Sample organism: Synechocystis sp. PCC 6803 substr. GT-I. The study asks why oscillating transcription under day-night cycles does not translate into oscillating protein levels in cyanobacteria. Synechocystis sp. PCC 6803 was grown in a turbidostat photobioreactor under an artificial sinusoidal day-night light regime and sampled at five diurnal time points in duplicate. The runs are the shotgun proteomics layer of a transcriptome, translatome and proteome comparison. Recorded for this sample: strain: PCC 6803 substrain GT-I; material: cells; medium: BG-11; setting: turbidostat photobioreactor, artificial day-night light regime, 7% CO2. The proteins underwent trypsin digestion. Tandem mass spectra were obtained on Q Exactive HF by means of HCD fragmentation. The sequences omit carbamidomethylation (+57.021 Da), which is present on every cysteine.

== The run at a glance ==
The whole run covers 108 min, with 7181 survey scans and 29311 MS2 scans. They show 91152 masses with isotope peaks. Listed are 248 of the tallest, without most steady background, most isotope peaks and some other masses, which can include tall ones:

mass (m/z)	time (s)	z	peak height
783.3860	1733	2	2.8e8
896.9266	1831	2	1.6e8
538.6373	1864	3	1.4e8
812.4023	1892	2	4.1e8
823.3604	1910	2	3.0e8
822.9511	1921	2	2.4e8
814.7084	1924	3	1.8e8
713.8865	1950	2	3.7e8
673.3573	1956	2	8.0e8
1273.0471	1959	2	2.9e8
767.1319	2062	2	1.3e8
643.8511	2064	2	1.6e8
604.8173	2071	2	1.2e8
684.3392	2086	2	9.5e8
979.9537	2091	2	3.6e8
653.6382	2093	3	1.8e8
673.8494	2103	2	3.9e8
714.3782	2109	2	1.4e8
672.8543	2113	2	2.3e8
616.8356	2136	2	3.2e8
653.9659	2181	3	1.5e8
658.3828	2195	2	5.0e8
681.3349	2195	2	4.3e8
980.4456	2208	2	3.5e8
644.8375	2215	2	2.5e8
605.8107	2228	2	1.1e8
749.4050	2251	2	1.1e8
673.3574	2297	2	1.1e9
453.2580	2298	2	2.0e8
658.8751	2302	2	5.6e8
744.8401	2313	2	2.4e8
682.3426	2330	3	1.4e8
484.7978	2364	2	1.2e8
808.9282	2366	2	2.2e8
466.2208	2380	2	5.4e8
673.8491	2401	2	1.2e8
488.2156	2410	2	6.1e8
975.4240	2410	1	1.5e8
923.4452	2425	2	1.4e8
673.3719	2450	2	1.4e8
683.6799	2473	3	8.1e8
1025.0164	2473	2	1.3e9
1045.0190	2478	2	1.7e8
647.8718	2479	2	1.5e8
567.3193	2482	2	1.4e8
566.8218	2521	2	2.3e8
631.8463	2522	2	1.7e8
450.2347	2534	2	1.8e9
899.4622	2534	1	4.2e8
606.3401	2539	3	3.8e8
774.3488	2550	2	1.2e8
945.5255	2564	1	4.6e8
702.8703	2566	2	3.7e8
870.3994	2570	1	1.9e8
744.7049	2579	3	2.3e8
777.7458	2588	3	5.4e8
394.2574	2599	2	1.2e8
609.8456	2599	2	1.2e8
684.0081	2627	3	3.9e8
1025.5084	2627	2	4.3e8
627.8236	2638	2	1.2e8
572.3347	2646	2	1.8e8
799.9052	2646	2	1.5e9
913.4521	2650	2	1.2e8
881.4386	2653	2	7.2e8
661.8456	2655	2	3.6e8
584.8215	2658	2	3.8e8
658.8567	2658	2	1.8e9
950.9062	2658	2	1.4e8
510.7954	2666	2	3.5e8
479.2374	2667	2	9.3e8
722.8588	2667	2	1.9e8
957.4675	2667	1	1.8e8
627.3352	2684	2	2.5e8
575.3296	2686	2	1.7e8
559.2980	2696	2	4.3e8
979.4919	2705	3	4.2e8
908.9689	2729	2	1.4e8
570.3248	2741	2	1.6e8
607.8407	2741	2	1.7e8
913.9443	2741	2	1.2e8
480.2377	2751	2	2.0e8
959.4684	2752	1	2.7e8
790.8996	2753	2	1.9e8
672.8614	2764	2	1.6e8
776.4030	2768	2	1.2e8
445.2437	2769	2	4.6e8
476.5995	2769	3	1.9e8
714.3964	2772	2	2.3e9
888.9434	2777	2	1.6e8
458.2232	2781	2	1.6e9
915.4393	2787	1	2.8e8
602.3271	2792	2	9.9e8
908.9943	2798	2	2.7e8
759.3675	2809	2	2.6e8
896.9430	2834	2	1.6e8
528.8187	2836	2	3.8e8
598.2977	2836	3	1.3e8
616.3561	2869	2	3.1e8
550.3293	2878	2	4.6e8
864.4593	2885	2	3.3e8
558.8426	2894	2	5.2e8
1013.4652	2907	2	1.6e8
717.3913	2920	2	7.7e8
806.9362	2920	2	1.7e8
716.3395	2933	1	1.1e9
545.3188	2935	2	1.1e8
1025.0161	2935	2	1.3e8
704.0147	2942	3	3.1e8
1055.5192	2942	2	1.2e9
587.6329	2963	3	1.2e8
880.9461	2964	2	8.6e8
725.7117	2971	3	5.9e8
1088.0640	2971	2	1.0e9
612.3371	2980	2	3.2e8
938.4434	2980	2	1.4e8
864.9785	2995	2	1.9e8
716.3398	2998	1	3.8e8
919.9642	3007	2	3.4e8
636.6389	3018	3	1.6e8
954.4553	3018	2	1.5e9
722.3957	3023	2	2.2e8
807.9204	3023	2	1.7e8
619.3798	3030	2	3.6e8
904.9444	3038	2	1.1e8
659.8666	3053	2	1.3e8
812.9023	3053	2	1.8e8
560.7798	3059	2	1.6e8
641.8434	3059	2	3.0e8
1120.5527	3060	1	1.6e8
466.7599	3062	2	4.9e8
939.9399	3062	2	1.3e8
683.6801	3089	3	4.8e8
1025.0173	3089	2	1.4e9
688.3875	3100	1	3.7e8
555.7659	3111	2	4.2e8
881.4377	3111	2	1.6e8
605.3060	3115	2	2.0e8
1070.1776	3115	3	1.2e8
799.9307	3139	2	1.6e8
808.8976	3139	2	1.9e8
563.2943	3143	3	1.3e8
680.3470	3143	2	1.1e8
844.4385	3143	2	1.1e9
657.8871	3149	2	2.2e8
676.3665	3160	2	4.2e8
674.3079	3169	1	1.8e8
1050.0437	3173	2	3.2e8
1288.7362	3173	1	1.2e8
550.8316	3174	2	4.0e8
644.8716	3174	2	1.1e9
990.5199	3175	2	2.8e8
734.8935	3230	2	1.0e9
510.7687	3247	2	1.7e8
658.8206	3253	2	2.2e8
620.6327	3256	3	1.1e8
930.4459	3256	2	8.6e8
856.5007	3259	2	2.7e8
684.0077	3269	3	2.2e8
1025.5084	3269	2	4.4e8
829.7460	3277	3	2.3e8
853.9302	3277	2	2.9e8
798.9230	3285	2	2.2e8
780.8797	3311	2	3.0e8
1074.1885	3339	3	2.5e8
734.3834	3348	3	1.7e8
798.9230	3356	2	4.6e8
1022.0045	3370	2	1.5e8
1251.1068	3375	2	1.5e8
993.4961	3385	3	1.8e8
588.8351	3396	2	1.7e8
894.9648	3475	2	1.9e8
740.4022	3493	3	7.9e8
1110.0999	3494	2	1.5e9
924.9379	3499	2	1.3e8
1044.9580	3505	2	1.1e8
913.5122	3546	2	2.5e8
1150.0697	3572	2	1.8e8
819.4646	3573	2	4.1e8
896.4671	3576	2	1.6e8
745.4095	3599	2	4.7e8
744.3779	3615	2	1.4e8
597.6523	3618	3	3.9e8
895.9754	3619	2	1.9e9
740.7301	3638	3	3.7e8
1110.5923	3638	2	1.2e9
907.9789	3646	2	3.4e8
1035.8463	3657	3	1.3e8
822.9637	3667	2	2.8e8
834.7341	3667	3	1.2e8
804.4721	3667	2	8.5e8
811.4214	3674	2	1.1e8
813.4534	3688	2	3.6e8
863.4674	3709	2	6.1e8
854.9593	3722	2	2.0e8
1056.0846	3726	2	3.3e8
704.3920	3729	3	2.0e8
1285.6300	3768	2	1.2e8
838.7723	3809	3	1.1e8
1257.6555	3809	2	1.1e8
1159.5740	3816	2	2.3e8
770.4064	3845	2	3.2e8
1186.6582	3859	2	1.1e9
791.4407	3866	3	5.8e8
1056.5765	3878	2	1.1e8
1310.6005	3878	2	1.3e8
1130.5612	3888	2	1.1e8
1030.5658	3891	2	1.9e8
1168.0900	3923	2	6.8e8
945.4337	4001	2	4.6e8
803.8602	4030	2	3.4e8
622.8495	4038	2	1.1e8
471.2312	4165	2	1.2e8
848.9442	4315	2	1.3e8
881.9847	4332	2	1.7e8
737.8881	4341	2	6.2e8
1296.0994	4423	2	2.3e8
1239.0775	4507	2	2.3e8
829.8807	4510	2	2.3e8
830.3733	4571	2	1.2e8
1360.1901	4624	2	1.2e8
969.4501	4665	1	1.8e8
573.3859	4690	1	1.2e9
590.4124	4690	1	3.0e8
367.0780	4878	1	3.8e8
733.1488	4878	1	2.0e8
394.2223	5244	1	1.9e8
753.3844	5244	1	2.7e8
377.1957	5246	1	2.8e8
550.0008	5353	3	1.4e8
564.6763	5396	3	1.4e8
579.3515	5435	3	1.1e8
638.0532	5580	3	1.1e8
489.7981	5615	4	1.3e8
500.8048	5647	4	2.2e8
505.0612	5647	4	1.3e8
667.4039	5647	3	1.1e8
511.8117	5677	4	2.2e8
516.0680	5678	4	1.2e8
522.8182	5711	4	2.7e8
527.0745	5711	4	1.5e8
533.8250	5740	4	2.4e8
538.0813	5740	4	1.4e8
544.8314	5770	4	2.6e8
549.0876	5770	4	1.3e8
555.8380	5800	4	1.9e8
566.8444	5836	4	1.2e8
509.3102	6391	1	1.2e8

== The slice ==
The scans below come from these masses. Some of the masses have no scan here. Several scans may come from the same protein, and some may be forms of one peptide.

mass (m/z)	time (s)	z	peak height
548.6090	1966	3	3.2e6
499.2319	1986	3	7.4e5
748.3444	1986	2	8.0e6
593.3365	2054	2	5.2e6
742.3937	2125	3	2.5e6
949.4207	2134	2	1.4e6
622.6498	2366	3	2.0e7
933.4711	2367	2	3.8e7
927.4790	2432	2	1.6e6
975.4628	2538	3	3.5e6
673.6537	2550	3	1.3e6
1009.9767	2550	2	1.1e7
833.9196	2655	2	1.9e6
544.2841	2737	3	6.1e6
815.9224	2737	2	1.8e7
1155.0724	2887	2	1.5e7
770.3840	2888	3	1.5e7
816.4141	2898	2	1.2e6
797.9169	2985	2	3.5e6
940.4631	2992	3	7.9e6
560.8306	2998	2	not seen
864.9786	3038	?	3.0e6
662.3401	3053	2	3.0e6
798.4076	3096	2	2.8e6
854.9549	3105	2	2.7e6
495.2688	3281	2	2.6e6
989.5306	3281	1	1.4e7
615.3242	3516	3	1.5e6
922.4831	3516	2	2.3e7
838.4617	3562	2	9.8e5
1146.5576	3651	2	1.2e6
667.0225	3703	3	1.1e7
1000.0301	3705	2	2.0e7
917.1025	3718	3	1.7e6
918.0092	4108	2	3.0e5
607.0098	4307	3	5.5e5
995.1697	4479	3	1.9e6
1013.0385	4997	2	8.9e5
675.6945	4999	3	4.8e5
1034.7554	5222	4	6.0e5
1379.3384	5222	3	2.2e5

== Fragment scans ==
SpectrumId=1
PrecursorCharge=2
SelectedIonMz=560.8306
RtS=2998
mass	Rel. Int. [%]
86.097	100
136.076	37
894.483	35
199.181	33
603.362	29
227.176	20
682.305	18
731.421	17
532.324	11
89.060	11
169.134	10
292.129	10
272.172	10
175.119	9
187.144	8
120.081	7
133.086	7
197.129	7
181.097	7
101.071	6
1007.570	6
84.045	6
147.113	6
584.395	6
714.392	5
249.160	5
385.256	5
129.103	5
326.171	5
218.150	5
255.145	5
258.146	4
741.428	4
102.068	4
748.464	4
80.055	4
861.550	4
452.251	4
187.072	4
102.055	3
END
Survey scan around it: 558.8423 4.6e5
Likeliest peptide: ILYQAFLPR 0.99
Protein: Putative cytochrome P450 120 (cyp120, Q59990)
Interpreted peaks: 175.12 y1; 272.17 y2; 385.26 y3; 532.32 y4; 603.36 y5; 731.42 y6; 894.48 y7; 1007.57 y8; 227.18 b2; 255.15 y2-NH3; 714.39 y6-NH3; 199.18 a2; 292.13 int(YQ); 84.05 immonium Q-NH3; 86.10 immonium L/I; 101.07 immonium Q; 120.08 immonium F; 136.08 immonium Y

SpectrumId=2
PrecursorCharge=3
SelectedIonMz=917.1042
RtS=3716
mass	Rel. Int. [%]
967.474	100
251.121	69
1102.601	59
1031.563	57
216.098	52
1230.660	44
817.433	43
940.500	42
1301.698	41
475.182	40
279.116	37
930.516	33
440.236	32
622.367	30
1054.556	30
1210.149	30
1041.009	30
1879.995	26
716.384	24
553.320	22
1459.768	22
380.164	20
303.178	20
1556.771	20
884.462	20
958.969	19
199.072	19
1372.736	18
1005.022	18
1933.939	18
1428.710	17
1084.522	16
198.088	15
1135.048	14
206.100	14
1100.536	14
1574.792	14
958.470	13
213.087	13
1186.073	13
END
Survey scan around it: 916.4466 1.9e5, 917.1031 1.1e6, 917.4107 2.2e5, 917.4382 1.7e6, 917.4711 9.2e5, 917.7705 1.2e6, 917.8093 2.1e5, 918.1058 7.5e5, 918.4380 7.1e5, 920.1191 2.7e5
Likeliest peptide: MFTTTSFPDFDSAAQATLTYLHQR 0.99
Protein: Sll0048 protein (sll0048, Q55437)
Interpreted peaks: 303.18 y2; 440.24 y3; 553.32 y4; 716.38 y5; 817.43 y6; 930.52 y7; 1031.56 y8; 1102.60 y9; 1230.66 y10; 1301.70 y11; 1372.74 y12; 1459.77 y13; 1574.79 y14; 1933.94 y17; 967.47 y17(2+); 1041.01 y18(2+); 1084.52 y19(2+); 1135.05 y20(2+); 279.12 b2; 380.16 b3; 1556.77 y14-H2O; 958.47 y17-H2O(2+); 958.97 y17-NH3(2+); 251.12 a2; 213.09 int(PD); 475.18 int(PDFD)

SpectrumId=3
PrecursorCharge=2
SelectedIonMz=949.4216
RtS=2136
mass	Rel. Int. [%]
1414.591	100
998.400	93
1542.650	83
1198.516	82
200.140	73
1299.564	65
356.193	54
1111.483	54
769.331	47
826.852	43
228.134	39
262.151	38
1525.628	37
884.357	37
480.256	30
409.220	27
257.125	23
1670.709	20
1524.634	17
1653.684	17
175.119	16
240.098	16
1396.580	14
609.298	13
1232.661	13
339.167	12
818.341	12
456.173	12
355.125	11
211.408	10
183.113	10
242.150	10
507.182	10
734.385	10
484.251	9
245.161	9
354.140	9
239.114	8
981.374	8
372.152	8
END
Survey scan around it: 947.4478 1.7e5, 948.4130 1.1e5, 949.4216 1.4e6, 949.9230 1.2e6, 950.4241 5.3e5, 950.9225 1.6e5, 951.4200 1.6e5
Likeliest peptide: NLQQDTSLNDCEAFSR 0.99
Protein: Ribosome maturation factor RimP (rimP, P72687)
Interpreted peaks: 175.12 y1; 262.15 y2; 409.22 y3; 480.26 y4; 609.30 y5; 769.33 y6; 884.36 y7; 998.40 y8; 1111.48 y9; 1198.52 y10; 1299.56 y11; 1414.59 y12; 1542.65 y13; 1670.71 y14; 228.13 b2; 356.19 b3; 484.25 b4; 981.37 y8-NH3; 1396.58 y12-H2O; 1524.63 y13-H2O; 1525.63 y13-NH3; 1653.68 y14-NH3; 826.85 y14-H2O(2+); 339.17 b3-NH3; 200.14 a2; 242.15 int(LQ); 257.13 int(QQ); 372.15 int(QQD)

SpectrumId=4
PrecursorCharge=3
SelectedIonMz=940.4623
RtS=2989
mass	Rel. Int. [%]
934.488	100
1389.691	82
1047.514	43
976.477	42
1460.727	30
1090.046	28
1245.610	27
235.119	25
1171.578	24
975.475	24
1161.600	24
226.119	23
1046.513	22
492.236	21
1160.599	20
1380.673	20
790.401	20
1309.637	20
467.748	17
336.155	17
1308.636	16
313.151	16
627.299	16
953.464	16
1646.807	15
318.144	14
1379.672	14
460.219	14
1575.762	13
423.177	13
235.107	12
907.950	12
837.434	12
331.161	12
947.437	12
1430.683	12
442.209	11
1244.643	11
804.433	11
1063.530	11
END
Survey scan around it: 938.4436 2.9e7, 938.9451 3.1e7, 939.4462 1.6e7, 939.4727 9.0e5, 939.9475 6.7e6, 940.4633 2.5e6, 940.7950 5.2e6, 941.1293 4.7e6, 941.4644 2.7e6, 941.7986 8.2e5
Likeliest peptide: ATASFYGAGIPHWAPGTAEPPITYTDK 0.90
Protein: Putative carboxymethylenebutenolidase (sll1298, P73163)
Interpreted peaks: 627.30 y5; 837.43 y7; 934.49 y8; 467.75 y8(2+); 1063.53 y9; 1389.69 y13; 1460.73 y14; 1646.81 y15; 1090.05 y21(2+); 1171.58 y22(2+); 331.16 b4; 1430.68 b14; 1046.51 y9-NH3; 226.12 b3-H2O; 313.15 b4-H2O; 460.22 b5-H2O; 235.11 int(SF); 235.12 int(PH); 492.24 int(PHWA)

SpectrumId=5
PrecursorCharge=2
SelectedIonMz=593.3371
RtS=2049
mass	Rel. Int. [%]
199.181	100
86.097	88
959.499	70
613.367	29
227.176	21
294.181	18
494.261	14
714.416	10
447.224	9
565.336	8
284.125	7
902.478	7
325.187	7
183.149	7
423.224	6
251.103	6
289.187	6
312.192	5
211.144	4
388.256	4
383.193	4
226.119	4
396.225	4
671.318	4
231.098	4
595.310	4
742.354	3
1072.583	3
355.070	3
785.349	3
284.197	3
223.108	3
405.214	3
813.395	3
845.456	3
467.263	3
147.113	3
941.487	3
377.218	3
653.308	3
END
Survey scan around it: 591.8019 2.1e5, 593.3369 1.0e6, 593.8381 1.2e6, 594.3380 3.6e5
Likeliest peptide: LIGGMTPQVAAK 0.99
Protein: Twitching motility protein (pilT, P74463)
Interpreted peaks: 147.11 y1; 289.19 y3; 388.26 y4; 613.37 y6; 714.42 y7; 845.46 y8; 902.48 y9; 959.50 y10; 1072.58 y11; 227.18 b2; 284.20 b3; 941.49 y10-H2O; 199.18 a2; 226.12 int(PQ); 325.19 int(PQV); 396.23 int(PQVA); 467.26 int(PQVAA); 86.10 immonium L/I

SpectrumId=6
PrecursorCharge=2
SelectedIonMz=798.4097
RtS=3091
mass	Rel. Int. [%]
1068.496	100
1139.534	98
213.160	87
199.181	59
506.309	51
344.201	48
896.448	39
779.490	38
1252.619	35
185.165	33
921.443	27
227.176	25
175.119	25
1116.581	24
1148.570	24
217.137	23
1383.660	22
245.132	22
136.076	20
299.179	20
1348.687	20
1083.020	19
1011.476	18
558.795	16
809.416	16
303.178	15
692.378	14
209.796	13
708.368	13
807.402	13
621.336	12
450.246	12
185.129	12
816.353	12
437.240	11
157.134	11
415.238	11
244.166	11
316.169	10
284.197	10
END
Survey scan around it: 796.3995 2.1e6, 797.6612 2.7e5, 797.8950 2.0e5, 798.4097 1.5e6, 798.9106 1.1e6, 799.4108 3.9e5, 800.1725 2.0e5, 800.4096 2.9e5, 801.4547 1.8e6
Likeliest peptide: VLMLAGDSTSN(+0.98)AFIR 0.99
Protein: Sll0585 protein (sll0585, Q55865)
Interpreted peaks: 175.12 y1; 506.31 y4; 621.34 y5; 708.37 y6; 809.42 y7; 896.45 y8; 1011.48 y9; 1068.50 y10; 1139.53 y11; 1252.62 y12; 1383.66 y13; 213.16 b2; 344.20 b3; 185.17 a2; 157.13 int(LA-CO); 185.13 int(LA); 217.14 int(LM-CO); 245.13 int(LM); 316.17 int(MLA)

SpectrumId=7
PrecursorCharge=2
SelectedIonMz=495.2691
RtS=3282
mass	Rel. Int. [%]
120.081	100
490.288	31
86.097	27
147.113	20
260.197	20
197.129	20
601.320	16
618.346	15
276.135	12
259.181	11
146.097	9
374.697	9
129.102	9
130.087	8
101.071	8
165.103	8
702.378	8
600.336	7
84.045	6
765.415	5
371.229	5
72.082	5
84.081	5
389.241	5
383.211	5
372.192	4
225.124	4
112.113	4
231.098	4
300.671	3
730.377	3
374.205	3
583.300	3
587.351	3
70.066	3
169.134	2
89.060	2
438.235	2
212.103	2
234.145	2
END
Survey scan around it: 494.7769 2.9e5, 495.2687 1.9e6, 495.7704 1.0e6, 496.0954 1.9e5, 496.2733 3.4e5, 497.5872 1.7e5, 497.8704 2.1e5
Likeliest peptide: (-17.03)-QLFQTELK 0.99
Protein: Putative carboxymethylenebutenolidase (sll1298, P73163)
Interpreted peaks: 147.11 y1; 260.20 y2; 389.24 y3; 490.29 y4; 618.35 y5; 765.42 y6; 383.21 y6(2+); 225.12 b2; 372.19 b3; 129.10 y1-H2O; 130.09 y1-NH3; 371.23 y3-H2O; 600.34 y5-H2O; 601.32 y5-NH3; 300.67 y5-H2O(2+); 374.21 y6-H2O(2+); 374.70 y6-NH3(2+); 84.05 a1; 197.13 a2; 231.10 int(TE); 276.14 int(FQ); 84.08 immonium K-NH3; 86.10 immonium L/I; 101.07 immonium Q; 120.08 immonium F

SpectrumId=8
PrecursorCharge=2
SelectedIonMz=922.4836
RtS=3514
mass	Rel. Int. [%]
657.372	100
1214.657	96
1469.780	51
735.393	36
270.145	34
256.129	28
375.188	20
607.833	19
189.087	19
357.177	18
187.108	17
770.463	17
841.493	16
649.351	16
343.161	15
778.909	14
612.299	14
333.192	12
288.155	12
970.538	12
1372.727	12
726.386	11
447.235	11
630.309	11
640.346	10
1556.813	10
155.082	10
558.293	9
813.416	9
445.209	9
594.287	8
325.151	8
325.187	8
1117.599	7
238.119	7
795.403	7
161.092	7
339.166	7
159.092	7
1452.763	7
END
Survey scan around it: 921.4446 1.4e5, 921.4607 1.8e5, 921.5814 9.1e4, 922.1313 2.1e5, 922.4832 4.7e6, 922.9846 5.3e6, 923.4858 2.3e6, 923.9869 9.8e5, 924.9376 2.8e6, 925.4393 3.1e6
Likeliest peptide: TSVSPGTPFEALPLNWK 0.99
Protein: Rubredoxin (rub, P73068)
Interpreted peaks: 333.19 y2; 447.24 y3; 657.37 y5; 770.46 y6; 841.49 y7; 970.54 y8; 1117.60 y9; 1214.66 y10; 607.83 y10(2+); 1372.73 y12; 1469.78 y13; 735.39 y13(2+); 1556.81 y14; 778.91 y14(2+); 189.09 b2; 288.16 b3; 375.19 b4; 630.31 b7; 640.35 y5-NH3; 649.35 y11-H2O(2+); 1452.76 y13-NH3; 726.39 y13-H2O(2+); 270.15 b3-H2O; 357.18 b4-H2O; 612.30 b7-H2O; 161.09 a2; 155.08 int(PG); 187.11 int(SV); 238.12 int(PGT-H2O); 256.13 int(PGT); 325.19 int(PLN); 343.16 int(SPGT); 445.21 int(PFEA); 558.29 int(PFEAL); 159.09 immonium W

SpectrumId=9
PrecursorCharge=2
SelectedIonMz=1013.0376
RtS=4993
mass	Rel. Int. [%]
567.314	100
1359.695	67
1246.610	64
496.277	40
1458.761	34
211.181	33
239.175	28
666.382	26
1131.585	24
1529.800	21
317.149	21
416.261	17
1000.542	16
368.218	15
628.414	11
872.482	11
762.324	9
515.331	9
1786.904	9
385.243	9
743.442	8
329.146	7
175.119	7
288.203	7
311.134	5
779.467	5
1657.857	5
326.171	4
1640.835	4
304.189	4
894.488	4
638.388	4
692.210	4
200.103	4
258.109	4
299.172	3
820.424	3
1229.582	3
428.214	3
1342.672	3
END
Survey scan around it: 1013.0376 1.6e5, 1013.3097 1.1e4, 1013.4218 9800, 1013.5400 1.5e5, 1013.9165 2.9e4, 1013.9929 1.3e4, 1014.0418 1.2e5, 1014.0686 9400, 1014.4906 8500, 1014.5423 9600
Likeliest peptide: (+26.02)-VLEQAVIDMQEDLVQLR 0.90
Protein: Membrane-associated protein Vipp1 (vipp1, Q55707)
Interpreted peaks: 175.12 y1; 288.20 y2; 416.26 y3; 515.33 y4; 628.41 y5; 743.44 y6; 872.48 y7; 1000.54 y8; 1131.59 y9; 1246.61 y10; 1359.70 y11; 1458.76 y12; 1529.80 y13; 1657.86 y14; 1786.90 y15; 239.18 b2; 368.22 b3; 496.28 b4; 567.31 b5; 666.38 b6; 779.47 b7; 894.49 b8; 1229.58 y10-NH3; 1342.67 y11-NH3; 1640.84 y14-NH3; 820.42 y14-H2O(2+); 211.18 a2; 638.39 a6; 200.10 int(QA); 258.11 int(EQ); 299.17 int(QAV); 311.13 int(EQA-H2O); 329.15 int(EQA); 428.21 int(EQAV)

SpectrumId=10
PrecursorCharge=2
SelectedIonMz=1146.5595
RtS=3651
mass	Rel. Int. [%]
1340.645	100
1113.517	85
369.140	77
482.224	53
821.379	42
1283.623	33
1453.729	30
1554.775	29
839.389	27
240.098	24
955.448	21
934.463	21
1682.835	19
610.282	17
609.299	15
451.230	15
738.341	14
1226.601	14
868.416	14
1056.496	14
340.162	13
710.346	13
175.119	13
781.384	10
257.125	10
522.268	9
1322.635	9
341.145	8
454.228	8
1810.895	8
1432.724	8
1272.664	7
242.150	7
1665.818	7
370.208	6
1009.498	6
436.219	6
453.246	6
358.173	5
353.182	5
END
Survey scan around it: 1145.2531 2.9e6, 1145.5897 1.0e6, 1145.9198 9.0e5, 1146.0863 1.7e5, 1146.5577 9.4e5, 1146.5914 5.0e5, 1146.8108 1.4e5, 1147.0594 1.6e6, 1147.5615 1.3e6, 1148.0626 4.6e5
Likeliest peptide: AN(-17.03)AELQQTLGGLGTSSATSAFER 0.70
Protein: Membrane-associated protein Vipp1 (vipp1, Q55707), if the peptide is right
Interpreted peaks: 175.12 y1; 451.23 y3; 522.27 y4; 609.30 y5; 710.35 y6; 781.38 y7; 868.42 y8; 955.45 y9; 1056.50 y10; 1113.52 y11; 1226.60 y12; 1283.62 y13; 1340.65 y14; 1453.73 y15; 1554.78 y16; 1682.84 y17; 1810.90 y18; 240.10 b3; 369.14 b4; 482.22 b5; 610.28 b6; 738.34 b7; 839.39 b8; 1009.50 b10; 1322.64 y14-H2O; 821.38 b8-H2O; 934.46 b9-H2O; 1665.82 b18-H2O; 341.15 a4; 454.23 a5; 242.15 int(LQ); 257.13 int(QQ); 340.16 int(QQT-H2O); 358.17 int(QQT); 370.21 int(LQQ)

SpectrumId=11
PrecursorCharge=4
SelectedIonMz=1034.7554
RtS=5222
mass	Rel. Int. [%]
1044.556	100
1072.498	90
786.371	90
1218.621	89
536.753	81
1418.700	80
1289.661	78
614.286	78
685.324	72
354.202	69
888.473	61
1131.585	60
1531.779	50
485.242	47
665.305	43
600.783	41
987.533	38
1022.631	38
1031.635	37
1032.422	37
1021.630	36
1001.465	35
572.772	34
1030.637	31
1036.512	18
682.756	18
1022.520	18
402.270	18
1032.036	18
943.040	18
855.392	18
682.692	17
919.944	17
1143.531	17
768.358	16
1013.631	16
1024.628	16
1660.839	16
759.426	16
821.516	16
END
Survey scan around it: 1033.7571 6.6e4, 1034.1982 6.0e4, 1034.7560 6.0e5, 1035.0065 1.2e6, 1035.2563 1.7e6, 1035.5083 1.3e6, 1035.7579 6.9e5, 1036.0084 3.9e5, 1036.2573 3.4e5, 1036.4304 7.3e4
Likeliest peptide: (+26.02)-VLDMEATSQAAGELAGFGIENQFAQLEASSGVEDELAALK 0.40
Protein: Membrane-associated protein Vipp1 (vipp1, Q55707), if the peptide is right
Interpreted peaks: 402.27 y4; 759.43 y7; 888.47 y8; 987.53 y9; 1044.56 y10; 1131.59 y11; 1218.62 y12; 1289.66 y13; 1418.70 y14; 1531.78 y15; 354.20 b3; 485.24 b4; 614.29 b5; 685.32 b6; 786.37 b7; 1001.47 b9; 1072.50 b10; 1143.53 b11; 768.36 b7-H2O; 855.39 b8-H2O

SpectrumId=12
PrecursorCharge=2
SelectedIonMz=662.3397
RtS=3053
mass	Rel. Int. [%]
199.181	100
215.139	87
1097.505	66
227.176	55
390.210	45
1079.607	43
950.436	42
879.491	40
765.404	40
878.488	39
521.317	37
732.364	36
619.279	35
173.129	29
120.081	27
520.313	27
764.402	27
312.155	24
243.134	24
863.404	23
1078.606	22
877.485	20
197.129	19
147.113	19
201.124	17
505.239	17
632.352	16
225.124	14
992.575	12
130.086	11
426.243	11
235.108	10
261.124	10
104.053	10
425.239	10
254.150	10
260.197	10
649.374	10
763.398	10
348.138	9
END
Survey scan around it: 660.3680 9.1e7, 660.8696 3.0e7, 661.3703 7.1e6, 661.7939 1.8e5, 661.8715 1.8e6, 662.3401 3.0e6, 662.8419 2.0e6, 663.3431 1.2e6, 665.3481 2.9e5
Likeliest peptide: LIFSMLNN(+0.98)SQR 0.98
Protein: Twitching motility protein (pilT, P74463)
Interpreted peaks: 390.21 y3; 505.24 y4; 619.28 y5; 732.36 y6; 863.40 y7; 950.44 y8; 1097.51 y9; 227.18 b2; 199.18 a2; 235.11 int(FS); 104.05 immonium M; 120.08 immonium F

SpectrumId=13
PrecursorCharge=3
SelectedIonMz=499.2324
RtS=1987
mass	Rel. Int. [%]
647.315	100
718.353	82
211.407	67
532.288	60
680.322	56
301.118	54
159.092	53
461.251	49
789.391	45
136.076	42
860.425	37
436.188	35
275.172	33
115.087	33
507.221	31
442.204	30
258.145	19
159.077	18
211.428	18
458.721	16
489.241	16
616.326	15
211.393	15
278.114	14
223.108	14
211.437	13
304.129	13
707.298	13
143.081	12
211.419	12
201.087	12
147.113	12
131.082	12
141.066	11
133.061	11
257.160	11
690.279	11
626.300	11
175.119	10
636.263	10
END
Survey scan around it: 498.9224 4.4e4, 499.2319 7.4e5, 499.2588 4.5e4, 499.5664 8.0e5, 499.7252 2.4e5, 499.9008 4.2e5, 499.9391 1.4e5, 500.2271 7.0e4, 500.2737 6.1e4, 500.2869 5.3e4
Likeliest peptide: ASYNAEAAADAWQK 0.99
Protein: Putative carboxymethylenebutenolidase (sll1298, P73163)
Interpreted peaks: 147.11 y1; 275.17 y2; 461.25 y3; 532.29 y4; 647.32 y5; 718.35 y6; 789.39 y7; 860.43 y8; 159.08 b2; 436.19 b4; 507.22 b5; 636.26 b6; 707.30 b7; 257.16 y2-H2O; 258.15 y2-NH3; 141.07 b2-H2O; 304.13 b3-H2O; 690.28 b7-NH3; 131.08 a2; 115.09 int(AA-CO); 143.08 int(AA); 201.09 int(AE); 278.11 int(YN); 136.08 immonium Y; 159.09 immonium W

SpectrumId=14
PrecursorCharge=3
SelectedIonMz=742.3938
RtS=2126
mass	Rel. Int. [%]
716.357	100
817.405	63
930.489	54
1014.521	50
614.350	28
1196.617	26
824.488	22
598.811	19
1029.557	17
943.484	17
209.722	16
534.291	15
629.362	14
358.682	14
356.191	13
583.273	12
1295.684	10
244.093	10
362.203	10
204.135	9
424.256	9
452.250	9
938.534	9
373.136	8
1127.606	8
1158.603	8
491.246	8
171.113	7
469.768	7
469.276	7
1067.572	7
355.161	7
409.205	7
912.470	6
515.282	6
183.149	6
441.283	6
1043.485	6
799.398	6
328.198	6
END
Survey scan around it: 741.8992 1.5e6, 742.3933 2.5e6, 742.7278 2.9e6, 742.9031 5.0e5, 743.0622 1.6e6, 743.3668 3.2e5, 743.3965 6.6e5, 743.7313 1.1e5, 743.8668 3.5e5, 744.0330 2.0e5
Likeliest peptide: VSGKLEPINEEVLTPQESQK 0.99
Protein: Twitching motility protein (pilT, P74463)
Interpreted peaks: 362.20 y3; 491.25 y4; 716.36 y6; 358.68 y6(2+); 817.41 y7; 409.21 y7(2+); 930.49 y8; 1029.56 y9; 515.28 y9(2+); 1158.60 y10; 614.35 b6; 824.49 b8; 938.53 b9; 469.77 b9(2+); 1067.57 b10; 534.29 b10(2+); 1196.62 b11; 598.81 b11(2+); 1295.68 b12; 799.40 y7-H2O; 912.47 y8-H2O; 244.09 int(NE); 355.16 int(PQE); 373.14 int(NEE); 583.27 int(PINEE)

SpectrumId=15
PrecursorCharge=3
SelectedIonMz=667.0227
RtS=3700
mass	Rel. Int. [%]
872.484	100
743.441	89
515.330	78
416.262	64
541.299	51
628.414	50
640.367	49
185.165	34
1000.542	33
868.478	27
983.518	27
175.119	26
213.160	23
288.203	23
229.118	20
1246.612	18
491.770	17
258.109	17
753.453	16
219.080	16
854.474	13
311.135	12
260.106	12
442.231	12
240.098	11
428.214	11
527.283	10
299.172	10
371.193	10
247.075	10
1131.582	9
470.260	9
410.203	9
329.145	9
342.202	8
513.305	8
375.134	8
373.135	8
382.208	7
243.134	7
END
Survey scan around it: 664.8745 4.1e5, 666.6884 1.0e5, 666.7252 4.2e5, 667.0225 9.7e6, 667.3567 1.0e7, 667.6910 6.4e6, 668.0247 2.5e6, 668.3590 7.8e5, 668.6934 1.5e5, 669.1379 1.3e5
Relative to scan 9, this peptide measures about 26.01 Da lighter. The peaks in common include scan 9's y3, y4, y5, y6, y7, y8, y9 and y10. Shifted by that mass: scan 9's b2 to 213.16, b3 to 342.20, b4 to 470.26, b5 to 541.30, b6 to 640.37.
Likeliest peptide: VLEQAVIDMQEDLVQLR 0.99
Protein: Membrane-associated protein Vipp1 (vipp1, Q55707)
Interpreted peaks: 175.12 y1; 288.20 y2; 416.26 y3; 515.33 y4; 628.41 y5; 743.44 y6; 872.48 y7; 1000.54 y8; 1131.58 y9; 1246.61 y10; 213.16 b2; 342.20 b3; 470.26 b4; 541.30 b5; 640.37 b6; 753.45 b7; 868.48 b8; 854.47 y7-H2O; 983.52 y8-NH3; 491.77 y8-H2O(2+); 185.17 a2; 513.31 a5; 219.08 int(DM-CO); 229.12 int(ID); 240.10 int(EQ-H2O); 243.13 int(LE); 247.08 int(DM); 258.11 int(EQ); 260.11 int(MQ); 299.17 int(QAV); 311.14 int(EQA-H2O); 329.15 int(EQA); 371.19 int(LEQ); 373.14 int(QED); 375.13 int(DMQ); 428.21 int(EQAV); 442.23 int(LEQA)

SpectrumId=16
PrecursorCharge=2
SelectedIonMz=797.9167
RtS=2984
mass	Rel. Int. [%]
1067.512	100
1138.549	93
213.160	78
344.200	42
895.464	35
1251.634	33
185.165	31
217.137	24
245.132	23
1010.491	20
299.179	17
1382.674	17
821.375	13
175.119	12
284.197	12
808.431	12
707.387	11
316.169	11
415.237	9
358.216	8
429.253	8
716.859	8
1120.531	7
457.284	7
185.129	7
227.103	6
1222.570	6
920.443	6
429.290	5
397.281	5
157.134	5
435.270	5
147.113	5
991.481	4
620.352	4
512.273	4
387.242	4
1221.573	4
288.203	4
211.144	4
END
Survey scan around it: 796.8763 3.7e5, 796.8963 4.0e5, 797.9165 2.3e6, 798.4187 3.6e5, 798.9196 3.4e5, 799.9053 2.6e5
Against scan 6, the neutral mass is about 0.99 Da lighter. Recurring here: scan 6's b2, b3 and y1. Moved by the same mass: scan 6's y5 to 620.35, y6 to 707.39, y7 to 808.43, y8 to 895.46, y9 to 1010.49.
Likeliest peptide: VLMLAGDSTSNAFIR 0.99
Protein: Sll0585 protein (sll0585, Q55865)
Interpreted peaks: 175.12 y1; 288.20 y2; 435.27 y3; 620.35 y5; 707.39 y6; 808.43 y7; 895.46 y8; 1010.49 y9; 1067.51 y10; 1138.55 y11; 1251.63 y12; 1382.67 y13; 213.16 b2; 344.20 b3; 457.28 b4; 1120.53 y11-H2O; 185.17 a2; 429.29 a4; 157.13 int(LA-CO); 185.13 int(LA); 217.14 int(LM-CO); 245.13 int(LM); 316.17 int(MLA); 358.22 int(LML); 429.25 int(LMLA)

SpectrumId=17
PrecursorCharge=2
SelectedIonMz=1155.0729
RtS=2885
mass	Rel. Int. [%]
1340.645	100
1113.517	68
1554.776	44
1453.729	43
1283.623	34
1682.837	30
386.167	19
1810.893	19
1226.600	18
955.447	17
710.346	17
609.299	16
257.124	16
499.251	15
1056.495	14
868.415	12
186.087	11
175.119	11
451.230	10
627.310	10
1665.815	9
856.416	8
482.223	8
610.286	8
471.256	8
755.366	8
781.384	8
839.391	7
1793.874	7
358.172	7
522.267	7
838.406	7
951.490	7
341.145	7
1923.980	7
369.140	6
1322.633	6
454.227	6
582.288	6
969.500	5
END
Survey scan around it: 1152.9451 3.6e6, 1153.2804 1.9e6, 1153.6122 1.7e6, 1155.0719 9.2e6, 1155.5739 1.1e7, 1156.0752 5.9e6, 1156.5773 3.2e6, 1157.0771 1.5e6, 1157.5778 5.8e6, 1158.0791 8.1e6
Likeliest peptide: ANAELQQTLGGLGTSSATSAFER 0.99
Protein: Membrane-associated protein Vipp1 (vipp1, Q55707)
Interpreted peaks: 175.12 y1; 451.23 y3; 522.27 y4; 609.30 y5; 710.35 y6; 781.38 y7; 868.42 y8; 955.45 y9; 1056.50 y10; 1113.52 y11; 1226.60 y12; 1283.62 y13; 1340.65 y14; 1453.73 y15; 1554.78 y16; 1682.84 y17; 1810.89 y18; 1923.98 y19; 186.09 b2; 257.12 b3; 386.17 b4; 499.25 b5; 627.31 b6; 755.37 b7; 856.42 b8; 969.50 b9; 1322.63 y14-H2O; 1665.82 y17-NH3; 1793.87 y18-NH3; 369.14 b4-NH3; 482.22 b5-NH3; 610.29 b6-NH3; 838.41 b8-H2O; 839.39 b8-NH3; 951.49 b9-H2O; 358.17 a4; 471.26 a5

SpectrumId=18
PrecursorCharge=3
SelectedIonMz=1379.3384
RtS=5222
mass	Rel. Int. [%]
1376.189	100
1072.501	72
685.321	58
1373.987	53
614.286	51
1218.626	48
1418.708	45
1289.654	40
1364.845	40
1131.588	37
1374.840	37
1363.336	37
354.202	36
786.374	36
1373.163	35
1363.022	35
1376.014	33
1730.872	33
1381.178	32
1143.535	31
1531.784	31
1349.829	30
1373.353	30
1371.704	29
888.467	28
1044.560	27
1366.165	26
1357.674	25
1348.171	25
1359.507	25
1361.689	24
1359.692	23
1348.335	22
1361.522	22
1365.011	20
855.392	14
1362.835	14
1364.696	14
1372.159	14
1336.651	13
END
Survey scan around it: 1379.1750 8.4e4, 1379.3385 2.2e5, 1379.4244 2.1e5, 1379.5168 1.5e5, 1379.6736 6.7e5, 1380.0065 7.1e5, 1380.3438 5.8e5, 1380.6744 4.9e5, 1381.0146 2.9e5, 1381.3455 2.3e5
Likeliest peptide: (+26.02)-VLDMEATSQAAGELAGFGIENQFAQLEASSGVEDELAALK 0.40
Protein: Membrane-associated protein Vipp1 (vipp1, Q55707), if the peptide is right
Interpreted peaks: 888.47 y8; 1044.56 y10; 1131.59 y11; 1218.63 y12; 1289.65 y13; 1418.71 y14; 1531.78 y15; 1730.87 y17; 354.20 b3; 614.29 b5; 685.32 b6; 786.37 b7; 1072.50 b10; 1143.54 b11; 855.39 b8-H2O; 1373.35 prec-H2O(3+)

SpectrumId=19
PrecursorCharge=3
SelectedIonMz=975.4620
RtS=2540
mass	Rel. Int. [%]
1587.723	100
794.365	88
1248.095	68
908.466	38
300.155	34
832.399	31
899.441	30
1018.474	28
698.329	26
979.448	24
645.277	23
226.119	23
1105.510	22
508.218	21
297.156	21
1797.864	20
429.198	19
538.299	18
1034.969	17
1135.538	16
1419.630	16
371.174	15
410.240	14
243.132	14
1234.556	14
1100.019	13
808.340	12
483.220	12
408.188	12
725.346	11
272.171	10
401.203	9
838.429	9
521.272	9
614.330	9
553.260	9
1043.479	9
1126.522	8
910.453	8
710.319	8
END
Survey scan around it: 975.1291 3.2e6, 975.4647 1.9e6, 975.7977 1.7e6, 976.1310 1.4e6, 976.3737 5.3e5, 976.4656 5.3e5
Likeliest peptide: ADIEPQALQCPIPAGQESPLYHGCSGK at M+1 0.99
Protein: Sll0585 protein (sll0585, Q55865)
Interpreted peaks: 508.22 y5; 645.28 y6; 808.34 y7; 1018.47 y9; 1105.51 y10; 553.26 y10(2+); 1234.56 y11; 1419.63 y13; 710.32 y13(2+); 1587.72 y15; 794.37 y15(2+); 1797.86 y17; 899.44 y17(2+); 979.45 y18(2+); 1043.48 y19(2+); 1100.02 y20(2+); 1135.54 y21(2+); 1248.10 y23(2+); 300.16 b3; 429.20 b4; 725.35 b7; 838.43 b8; 1126.52 b10; 1034.97 y19-NH3(2+); 401.20 a4; 226.12 int(PQ); 243.13 int(IE); 297.16 int(PQA); 371.17 int(CPI); 410.24 int(PQAL); 483.22 int(PAGQE); 538.30 int(PQALQ); 698.33 int(PQALQC)

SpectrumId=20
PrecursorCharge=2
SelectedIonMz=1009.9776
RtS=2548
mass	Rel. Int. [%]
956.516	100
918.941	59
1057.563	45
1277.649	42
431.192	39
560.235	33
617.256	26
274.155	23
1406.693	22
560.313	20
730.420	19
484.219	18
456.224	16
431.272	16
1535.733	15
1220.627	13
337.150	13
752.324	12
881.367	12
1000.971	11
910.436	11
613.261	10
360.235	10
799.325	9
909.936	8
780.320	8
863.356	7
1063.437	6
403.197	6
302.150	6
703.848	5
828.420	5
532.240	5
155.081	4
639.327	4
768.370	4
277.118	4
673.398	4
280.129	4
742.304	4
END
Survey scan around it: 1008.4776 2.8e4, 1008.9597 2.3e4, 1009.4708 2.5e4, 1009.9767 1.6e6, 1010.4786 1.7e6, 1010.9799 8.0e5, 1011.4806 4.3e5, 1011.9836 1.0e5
Likeliest peptide: (-17.03)-QAPGFEEGYTPEGIEAGRK 0.99
Protein: Putative carboxymethylenebutenolidase (sll1298, P73163)
Interpreted peaks: 360.24 y3; 431.27 y4; 560.31 y5; 673.40 y6; 730.42 y7; 956.52 y9; 1057.56 y10; 1220.63 y11; 1277.65 y12; 639.33 y12(2+); 1406.69 y13; 703.85 y13(2+); 1535.73 y14; 768.37 y14(2+); 918.94 y17(2+); 280.13 b3; 337.15 b4; 484.22 b5; 613.26 b6; 742.30 b7; 799.33 b8; 1063.44 b10; 909.94 y17-H2O(2+); 910.44 y17-NH3(2+); 155.08 a2; 456.22 a5; 1000.97 prec-H2O(2+); 277.12 int(FE); 302.15 int(PGF); 431.19 int(PGFE); 560.24 int(PGFEE); 617.26 int(PGFEEG)

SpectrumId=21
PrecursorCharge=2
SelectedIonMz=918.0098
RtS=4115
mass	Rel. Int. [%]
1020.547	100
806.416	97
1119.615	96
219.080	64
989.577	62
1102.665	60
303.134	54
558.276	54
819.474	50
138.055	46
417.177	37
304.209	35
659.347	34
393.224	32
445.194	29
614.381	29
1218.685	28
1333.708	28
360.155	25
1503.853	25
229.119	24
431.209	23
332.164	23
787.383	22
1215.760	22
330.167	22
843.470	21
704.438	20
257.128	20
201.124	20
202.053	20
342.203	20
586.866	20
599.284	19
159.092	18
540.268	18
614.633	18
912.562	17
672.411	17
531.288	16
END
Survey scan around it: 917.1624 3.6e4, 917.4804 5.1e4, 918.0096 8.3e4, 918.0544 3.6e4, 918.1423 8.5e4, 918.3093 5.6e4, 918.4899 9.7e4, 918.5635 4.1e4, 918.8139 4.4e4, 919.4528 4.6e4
Likeliest peptide: AM(+15.99)LSNSLLAVFAQNLVK 0.90
Protein: Twitching motility protein (pilT, P74463)
Interpreted peaks: 672.41 y6; 819.47 y7; 989.58 y9; 1102.67 y10; 1503.85 y14; 219.08 b2; 332.16 b3

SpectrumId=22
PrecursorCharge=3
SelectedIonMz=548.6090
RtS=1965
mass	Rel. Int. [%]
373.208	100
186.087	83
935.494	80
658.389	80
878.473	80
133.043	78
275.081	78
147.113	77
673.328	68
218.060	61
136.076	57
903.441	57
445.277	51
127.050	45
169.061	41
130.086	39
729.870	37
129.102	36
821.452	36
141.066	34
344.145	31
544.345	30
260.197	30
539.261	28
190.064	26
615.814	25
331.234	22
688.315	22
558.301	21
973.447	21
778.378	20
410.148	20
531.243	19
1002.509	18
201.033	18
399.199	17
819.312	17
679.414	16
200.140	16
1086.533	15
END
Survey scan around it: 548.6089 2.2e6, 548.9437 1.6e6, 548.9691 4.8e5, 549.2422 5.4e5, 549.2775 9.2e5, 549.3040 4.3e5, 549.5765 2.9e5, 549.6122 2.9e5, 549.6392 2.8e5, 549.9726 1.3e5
Likeliest peptide: ANLN(+0.98)DLVSKAEDPEK 0.99
Protein: Membrane-associated protein Vipp1 (vipp1, Q55707)
Interpreted peaks: 147.11 y1; 373.21 y3; 688.32 y6; 903.44 y8; 1002.51 y9; 558.30 y10(2+); 615.81 y11(2+); 673.33 y12(2+); 729.87 y13(2+); 186.09 b2; 129.10 y1-H2O; 130.09 y1-NH3; 778.38 y14-NH3(2+); 169.06 b2-NH3; 344.15 int(LN(+0.98)D)

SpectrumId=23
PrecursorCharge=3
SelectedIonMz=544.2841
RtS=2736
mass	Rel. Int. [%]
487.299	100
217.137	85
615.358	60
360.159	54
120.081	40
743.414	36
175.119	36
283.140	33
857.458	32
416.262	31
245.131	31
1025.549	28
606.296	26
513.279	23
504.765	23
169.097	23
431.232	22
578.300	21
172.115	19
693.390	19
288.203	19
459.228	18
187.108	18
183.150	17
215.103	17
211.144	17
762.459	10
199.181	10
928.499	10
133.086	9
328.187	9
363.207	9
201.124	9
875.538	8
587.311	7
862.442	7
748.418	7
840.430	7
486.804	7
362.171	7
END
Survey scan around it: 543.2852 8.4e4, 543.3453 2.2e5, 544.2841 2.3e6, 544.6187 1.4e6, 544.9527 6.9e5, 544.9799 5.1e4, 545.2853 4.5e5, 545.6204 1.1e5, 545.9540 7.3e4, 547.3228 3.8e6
Likeliest peptide: MLDVFPANQQAQIR 0.99
Protein: Twitching motility protein (pilT, P74463)
Interpreted peaks: 175.12 y1; 288.20 y2; 416.26 y3; 487.30 y4; 615.36 y5; 743.41 y6; 857.46 y7; 928.50 y8; 1025.55 y9; 513.28 y9(2+); 245.13 b2; 360.16 b3; 459.23 b4; 606.30 b5; 840.43 y7-NH3; 504.77 y9-NH3(2+); 578.30 y10-NH3(2+); 217.14 a2; 431.23 a4; 169.10 int(PA); 187.11 int(DV-CO); 215.10 int(DV); 283.14 int(PAN); 328.19 int(LDV); 362.17 int(DVF); 120.08 immonium F

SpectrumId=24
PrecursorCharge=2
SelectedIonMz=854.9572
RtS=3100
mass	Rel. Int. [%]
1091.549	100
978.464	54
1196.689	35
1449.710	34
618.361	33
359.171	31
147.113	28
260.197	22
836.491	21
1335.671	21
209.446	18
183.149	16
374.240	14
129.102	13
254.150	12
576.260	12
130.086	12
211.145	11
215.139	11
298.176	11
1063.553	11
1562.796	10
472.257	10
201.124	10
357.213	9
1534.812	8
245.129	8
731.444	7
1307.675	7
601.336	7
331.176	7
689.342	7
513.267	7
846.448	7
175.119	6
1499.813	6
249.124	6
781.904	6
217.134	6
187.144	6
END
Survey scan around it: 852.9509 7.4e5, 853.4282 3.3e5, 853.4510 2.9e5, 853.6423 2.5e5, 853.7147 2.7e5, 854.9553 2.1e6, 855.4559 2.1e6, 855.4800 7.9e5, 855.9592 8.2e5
Likeliest peptide: (+26.02)-EARMISYTFLPNIK 0.15; else (+26.02)-EARMISYTLFPNIK 0.15
The peaks leave doubt about the order of one residue pair.
Protein: Leukotoxin LtA (sll0721, P74649), if the peptide is right
Interpreted peaks, taking the likeliest candidate: 147.11 y1; 260.20 y2; 374.24 y3; 731.44 y6; 978.46 b8; 1335.67 b11; 1449.71 b12; 1562.80 b13; 781.90 b13(2+); 129.10 y1-H2O; 130.09 y1-NH3; 357.21 y3-NH3; 1307.68 a11; 1534.81 a13; 846.45 prec-NH3(2+); 472.26 int(FLPN)

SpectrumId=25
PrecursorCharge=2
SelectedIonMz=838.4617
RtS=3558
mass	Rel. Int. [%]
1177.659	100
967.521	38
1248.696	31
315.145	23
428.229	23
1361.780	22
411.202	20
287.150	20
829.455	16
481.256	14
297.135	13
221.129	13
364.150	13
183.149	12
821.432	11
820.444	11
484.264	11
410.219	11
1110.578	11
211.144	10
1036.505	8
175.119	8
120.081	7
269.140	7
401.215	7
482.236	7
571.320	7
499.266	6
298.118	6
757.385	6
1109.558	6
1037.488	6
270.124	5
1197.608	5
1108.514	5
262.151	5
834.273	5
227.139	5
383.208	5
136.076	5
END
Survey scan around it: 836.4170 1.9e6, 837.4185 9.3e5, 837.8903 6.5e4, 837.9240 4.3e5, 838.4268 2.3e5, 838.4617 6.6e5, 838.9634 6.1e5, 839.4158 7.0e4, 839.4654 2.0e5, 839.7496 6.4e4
Likeliest peptide: QWLAPLPLGEGLPER 0.99
Protein: Slr0740 protein (slr0740, P72684)
Interpreted peaks: 175.12 y1; 401.22 y3; 571.32 y5; 757.39 y7; 967.52 y9; 484.26 y9(2+); 1177.66 y11; 1248.70 y12; 1361.78 y13; 315.15 b2; 428.23 b3; 499.27 b4; 383.21 y3-H2O; 297.14 b2-H2O; 298.12 b2-NH3; 410.22 b3-H2O; 411.20 b3-NH3; 481.26 b4-H2O; 482.24 b4-NH3; 287.15 a2; 829.46 prec-H2O(2+); 183.15 int(PL-CO); 211.14 int(PL)

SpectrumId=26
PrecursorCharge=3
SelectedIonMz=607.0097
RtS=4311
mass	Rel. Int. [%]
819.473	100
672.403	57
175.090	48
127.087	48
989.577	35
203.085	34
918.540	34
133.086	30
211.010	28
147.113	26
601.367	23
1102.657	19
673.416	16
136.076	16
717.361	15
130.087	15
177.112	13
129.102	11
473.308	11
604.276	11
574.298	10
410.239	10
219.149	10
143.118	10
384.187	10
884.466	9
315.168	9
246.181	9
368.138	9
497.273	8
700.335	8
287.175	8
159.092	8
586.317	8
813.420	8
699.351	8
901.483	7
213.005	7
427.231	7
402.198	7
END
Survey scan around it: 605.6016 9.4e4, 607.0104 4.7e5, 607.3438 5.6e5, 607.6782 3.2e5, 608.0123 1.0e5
Compared with scan 21, the neutral mass is about 16.00 Da lighter. The peaks in common include that scan's y6, y7, y9 and y10. Moved by the same mass: scan 21's b2 to 203.09.
Likeliest peptide: AMLSNSLLAVFAQNLVK 0.99
Protein: Twitching motility protein (pilT, P74463)
Interpreted peaks: 147.11 y1; 246.18 y2; 473.31 y4; 601.37 y5; 672.40 y6; 819.47 y7; 410.24 y7(2+); 918.54 y8; 989.58 y9; 1102.66 y10; 203.09 b2; 604.28 b6; 717.36 b7; 901.48 b9; 129.10 y1-H2O; 130.09 y1-NH3; 699.35 b7-H2O; 700.34 b7-NH3; 813.42 b8-NH3; 175.09 a2; 315.17 int(LSN); 402.20 int(LSNS); 427.23 int(AQNL)

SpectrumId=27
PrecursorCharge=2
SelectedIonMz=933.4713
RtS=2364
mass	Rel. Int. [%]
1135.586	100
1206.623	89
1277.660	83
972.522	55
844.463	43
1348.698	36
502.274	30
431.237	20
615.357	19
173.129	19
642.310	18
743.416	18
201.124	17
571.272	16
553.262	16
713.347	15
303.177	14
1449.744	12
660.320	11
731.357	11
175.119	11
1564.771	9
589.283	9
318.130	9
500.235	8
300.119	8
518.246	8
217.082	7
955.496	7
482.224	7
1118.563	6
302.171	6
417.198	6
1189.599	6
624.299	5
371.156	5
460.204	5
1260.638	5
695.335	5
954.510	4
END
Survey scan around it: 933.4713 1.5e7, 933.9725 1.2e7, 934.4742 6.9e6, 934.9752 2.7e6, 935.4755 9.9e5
Likeliest peptide: SLTDTAAAYQTQLAQQR 0.99
Protein: Membrane-associated protein Vipp1 (vipp1, Q55707)
Interpreted peaks: 175.12 y1; 303.18 y2; 431.24 y3; 502.27 y4; 615.36 y5; 743.42 y6; 844.46 y7; 972.52 y8; 1135.59 y9; 1206.62 y10; 1277.66 y11; 1348.70 y12; 1449.74 y13; 1564.77 y14; 201.12 b2; 302.17 b3; 417.20 b4; 518.25 b5; 589.28 b6; 660.32 b7; 731.36 b8; 954.51 y8-H2O; 955.50 y8-NH3; 1118.56 y9-NH3; 1189.60 y10-NH3; 1260.64 y11-NH3; 500.24 b5-H2O; 571.27 b6-H2O; 642.31 b7-H2O; 713.35 b8-H2O; 173.13 a2; 217.08 int(TD); 300.12 int(TDT-H2O); 318.13 int(TDT)

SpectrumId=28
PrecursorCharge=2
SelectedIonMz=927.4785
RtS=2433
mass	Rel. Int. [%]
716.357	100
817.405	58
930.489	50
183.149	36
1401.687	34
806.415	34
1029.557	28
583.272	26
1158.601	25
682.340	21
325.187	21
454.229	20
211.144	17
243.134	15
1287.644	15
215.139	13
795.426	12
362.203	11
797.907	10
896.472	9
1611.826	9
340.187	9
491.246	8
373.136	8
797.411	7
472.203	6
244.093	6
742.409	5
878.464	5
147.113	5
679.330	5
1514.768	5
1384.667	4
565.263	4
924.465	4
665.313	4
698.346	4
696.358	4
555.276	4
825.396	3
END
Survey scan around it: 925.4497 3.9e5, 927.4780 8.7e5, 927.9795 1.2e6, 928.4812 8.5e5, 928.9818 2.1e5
Against scan 14, the neutral mass is about 371.22 Da lighter. Shared peaks include that scan's y3, y4, y6, y7, y8, y9 and y10. Shifted by that mass: that scan's b6 to 243.13 (b2 here), b10 to 696.36 (b6 here), b11 to 825.40 (b7 here), b12 to 924.47 (b8 here).
Likeliest peptide: LEPINEEVLTPQESQK 0.99
Protein: Twitching motility protein (pilT, P74463)
Interpreted peaks: 147.11 y1; 362.20 y3; 491.25 y4; 716.36 y6; 817.41 y7; 930.49 y8; 1029.56 y9; 1158.60 y10; 1287.64 y11; 1401.69 y12; 1514.77 y13; 1611.83 y14; 806.42 y14(2+); 243.13 b2; 340.19 b3; 696.36 b6; 825.40 b7; 924.47 b8; 698.35 y6-H2O; 1384.67 y12-NH3; 797.41 y14-H2O(2+); 797.91 y14-NH3(2+); 679.33 b6-NH3; 215.14 a2; 896.47 a8; 183.15 int(PI-CO); 211.14 int(PI); 244.09 int(NE); 325.19 int(PIN); 373.14 int(NEE); 454.23 int(EPIN); 472.20 int(NEEV); 583.27 int(PINEE); 682.34 int(PINEEV)

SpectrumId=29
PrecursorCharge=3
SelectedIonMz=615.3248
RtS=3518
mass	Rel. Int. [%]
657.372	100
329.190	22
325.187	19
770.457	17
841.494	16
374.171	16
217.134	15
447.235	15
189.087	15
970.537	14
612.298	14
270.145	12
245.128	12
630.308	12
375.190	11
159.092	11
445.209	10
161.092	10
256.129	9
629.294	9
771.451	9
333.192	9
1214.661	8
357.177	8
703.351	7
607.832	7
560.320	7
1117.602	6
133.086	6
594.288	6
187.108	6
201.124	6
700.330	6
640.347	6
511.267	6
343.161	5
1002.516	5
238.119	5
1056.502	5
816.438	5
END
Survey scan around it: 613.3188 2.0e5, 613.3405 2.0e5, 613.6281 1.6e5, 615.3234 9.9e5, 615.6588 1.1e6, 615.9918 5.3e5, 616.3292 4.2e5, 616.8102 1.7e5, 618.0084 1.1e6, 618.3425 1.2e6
The same neutral mass as scan 8, in a different charge state and at about the same time. Recurring here: that scan's y3, y5, y6, y7, y8, y9, y10 and y10(2+).
Likeliest peptide: TSVSPGTPFEALPLNWK 0.99
Protein: Rubredoxin (rub, P73068)
Interpreted peaks: 333.19 y2; 447.24 y3; 560.32 y4; 657.37 y5; 329.19 y5(2+); 770.46 y6; 841.49 y7; 970.54 y8; 1117.60 y9; 1214.66 y10; 607.83 y10(2+); 189.09 b2; 375.19 b4; 630.31 b7; 640.35 y5-NH3; 270.15 b3-H2O; 357.18 b4-H2O; 612.30 b7-H2O; 1056.50 b11-H2O; 161.09 a2; 187.11 int(SV); 217.13 int(PF-CO); 238.12 int(PGT-H2O); 245.13 int(PF); 256.13 int(PGT); 325.19 int(PLN); 343.16 int(SPGT); 374.17 int(PFE); 445.21 int(PFEA); 511.27 int(PLNW); 629.29 int(PGTPFE); 159.09 immonium W

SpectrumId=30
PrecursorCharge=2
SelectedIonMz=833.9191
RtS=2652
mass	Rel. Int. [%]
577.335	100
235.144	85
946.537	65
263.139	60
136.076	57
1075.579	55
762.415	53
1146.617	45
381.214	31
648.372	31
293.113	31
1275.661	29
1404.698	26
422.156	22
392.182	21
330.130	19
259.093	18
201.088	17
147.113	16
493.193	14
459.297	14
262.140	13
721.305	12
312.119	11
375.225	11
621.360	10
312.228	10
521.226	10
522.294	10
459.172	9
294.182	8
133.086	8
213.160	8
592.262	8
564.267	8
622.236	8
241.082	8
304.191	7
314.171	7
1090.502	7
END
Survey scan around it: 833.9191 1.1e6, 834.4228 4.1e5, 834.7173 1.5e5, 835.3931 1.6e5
Likeliest peptide: VYEEAELANAPVSFK 0.99
Protein: Putative pyruvate-flavodoxin oxidoreductase (nifJ, P52965)
Interpreted peaks: 147.11 y1; 294.18 y2; 381.21 y3; 577.34 y5; 648.37 y6; 762.42 y7; 946.54 y9; 1075.58 y10; 1146.62 y11; 1275.66 y12; 1404.70 y13; 263.14 b2; 392.18 b3; 521.23 b4; 592.26 b5; 721.31 b6; 1090.50 b10; 235.14 a2; 564.27 a5; 201.09 int(EA); 241.08 int(EE-H2O); 259.09 int(EE); 293.11 int(YE); 312.12 int(EEA-H2O); 314.17 int(AEL); 330.13 int(EEA); 422.16 int(YEE); 459.17 int(EEAE); 493.19 int(YEEA); 136.08 immonium Y

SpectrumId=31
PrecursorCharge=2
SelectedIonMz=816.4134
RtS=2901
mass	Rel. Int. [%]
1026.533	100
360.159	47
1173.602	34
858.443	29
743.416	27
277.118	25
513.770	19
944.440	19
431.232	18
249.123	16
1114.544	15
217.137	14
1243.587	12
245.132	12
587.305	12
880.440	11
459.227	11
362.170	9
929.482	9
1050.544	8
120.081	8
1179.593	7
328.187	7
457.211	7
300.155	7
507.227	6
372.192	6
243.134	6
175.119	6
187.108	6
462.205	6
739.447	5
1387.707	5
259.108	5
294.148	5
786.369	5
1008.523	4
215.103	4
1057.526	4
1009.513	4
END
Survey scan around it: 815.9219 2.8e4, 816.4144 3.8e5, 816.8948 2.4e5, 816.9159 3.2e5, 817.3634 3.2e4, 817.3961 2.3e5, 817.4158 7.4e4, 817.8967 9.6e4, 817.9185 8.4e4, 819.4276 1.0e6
Relative to scan 23, this peptide measures about 0.98 Da heavier. Recurring here: that scan's b2, b3, b4, y1 and y6. Shifted by that mass, divided by the ion's charge: that scan's y7 to 858.44, y8 to 929.48, y9 to 1026.53, y9(2+) to 513.77.
Likeliest peptide: MLDVFPAN(+0.98)QQAQIR 0.98
Protein: Twitching motility protein (pilT, P74463)
Interpreted peaks: 175.12 y1; 743.42 y6; 858.44 y7; 929.48 y8; 1026.53 y9; 513.77 y9(2+); 1173.60 y10; 587.31 y10(2+); 1387.71 y12; 245.13 b2; 360.16 b3; 459.23 b4; 1009.51 y9-NH3; 217.14 a2; 431.23 a4; 187.11 int(DV-CO); 215.10 int(DV); 328.19 int(LDV); 362.17 int(DVF); 120.08 immonium F

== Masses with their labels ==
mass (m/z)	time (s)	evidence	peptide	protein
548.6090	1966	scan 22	ANLN(+0.98)DLVSKAEDPEK	vipp1
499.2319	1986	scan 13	ASYNAEAAADAWQK	sll1298
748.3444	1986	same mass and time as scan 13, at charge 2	ASYNAEAAADAWQK	sll1298
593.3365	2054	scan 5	LIGGMTPQVAAK	pilT
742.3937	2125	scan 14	VSGKLEPINEEVLTPQESQK	pilT
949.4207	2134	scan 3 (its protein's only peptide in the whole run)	NLQQDTSLNDCEAFSR	rimP (rests on one peptide)
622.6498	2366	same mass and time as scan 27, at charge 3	SLTDTAAAYQTQLAQQR	vipp1
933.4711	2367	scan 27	SLTDTAAAYQTQLAQQR	vipp1
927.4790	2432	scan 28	LEPINEEVLTPQESQK	pilT
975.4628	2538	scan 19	ADIEPQALQCPIPAGQESPLYHGCSGK at M+1	Sll0585 protein (Q55865)
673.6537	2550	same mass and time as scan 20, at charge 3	(-17.03)-QAPGFEEGYTPEGIEAGRK	sll1298
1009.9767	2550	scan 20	(-17.03)-QAPGFEEGYTPEGIEAGRK	sll1298
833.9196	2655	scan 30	VYEEAELANAPVSFK	nifJ
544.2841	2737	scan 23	MLDVFPANQQAQIR	pilT
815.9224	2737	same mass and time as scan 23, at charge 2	MLDVFPANQQAQIR	pilT
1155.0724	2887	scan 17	ANAELQQTLGGLGTSSATSAFER	vipp1
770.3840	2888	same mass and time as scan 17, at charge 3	ANAELQQTLGGLGTSSATSAFER	vipp1
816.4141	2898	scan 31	MLDVFPAN(+0.98)QQAQIR	pilT
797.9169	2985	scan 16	VLMLAGDSTSNAFIR	Sll0585 protein (Q55865)
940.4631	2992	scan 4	ATASFYGAGIPHWAPGTAEPPITYTDK	sll1298
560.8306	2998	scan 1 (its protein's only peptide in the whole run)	ILYQAFLPR	cyp120 (rests on one peptide)
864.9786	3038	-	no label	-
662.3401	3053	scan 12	LIFSMLNN(+0.98)SQR	pilT
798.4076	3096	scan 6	VLMLAGDSTSN(+0.98)AFIR	Sll0585 protein (Q55865)
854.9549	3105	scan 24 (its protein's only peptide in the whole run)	(+26.02)-EARMISYTFLPNIK (only a guess)	Leukotoxin LtA (P74649), if the peptide is right (rests on one peptide)
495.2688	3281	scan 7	(-17.03)-QLFQTELK	sll1298
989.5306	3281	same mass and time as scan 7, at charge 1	(-17.03)-QLFQTELK	sll1298
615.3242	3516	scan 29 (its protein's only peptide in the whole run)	TSVSPGTPFEALPLNWK	rub (rests on one peptide)
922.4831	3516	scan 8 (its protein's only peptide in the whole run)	TSVSPGTPFEALPLNWK	rub (rests on one peptide)
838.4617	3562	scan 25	QWLAPLPLGEGLPER	Slr0740 protein (P72684)
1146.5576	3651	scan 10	AN(-17.03)AELQQTLGGLGTSSATSAFER (uncertain)	vipp1, if the peptide is right
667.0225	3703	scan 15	VLEQAVIDMQEDLVQLR	vipp1
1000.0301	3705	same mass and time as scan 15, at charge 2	VLEQAVIDMQEDLVQLR	vipp1
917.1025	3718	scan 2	MFTTTSFPDFDSAAQATLTYLHQR	Sll0048 protein (Q55437)
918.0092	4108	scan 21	AM(+15.99)LSNSLLAVFAQNLVK	pilT
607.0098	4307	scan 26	AMLSNSLLAVFAQNLVK	pilT
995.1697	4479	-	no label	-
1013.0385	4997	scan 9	(+26.02)-VLEQAVIDMQEDLVQLR	vipp1
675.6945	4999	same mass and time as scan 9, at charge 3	(+26.02)-VLEQAVIDMQEDLVQLR	vipp1
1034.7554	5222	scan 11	(+26.02)-VLDMEATSQAAGELAGFGIENQFAQLEASSGVEDELAALK (only a guess)	vipp1, if the peptide is right
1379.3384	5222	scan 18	(+26.02)-VLDMEATSQAAGELAGFGIENQFAQLEASSGVEDELAALK (only a guess)	vipp1, if the peptide is right

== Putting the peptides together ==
- Scans 4, 7, 13 and 20: 4 peptides of Putative carboxymethylenebutenolidase (sll1298, P73163). These scans cover residues 71-89, 144-170, 223-236 and 239-246 of its 246 residues.
- Scans 5, 12, 14, 21, 23, 26, 28 and 31: 6 peptides of Twitching motility protein (pilT, P74463). These scans cover residues 34-64, 244-274 and 356-367 of its 369 residues.
- Scans 6, 16 and 19: 2 peptides of Sll0585 protein (sll0585, Q55865). These scans cover residues 64-78 and 129-155 of its 342 residues.
- Scans 9, 15, 17, 22 and 27: 4 peptides of Membrane-associated protein Vipp1 (vipp1, Q55707). These scans cover residues 13-44, 96-112 and 148-170 of its 267 residues. Scans 10, 11 and 18 may belong here too.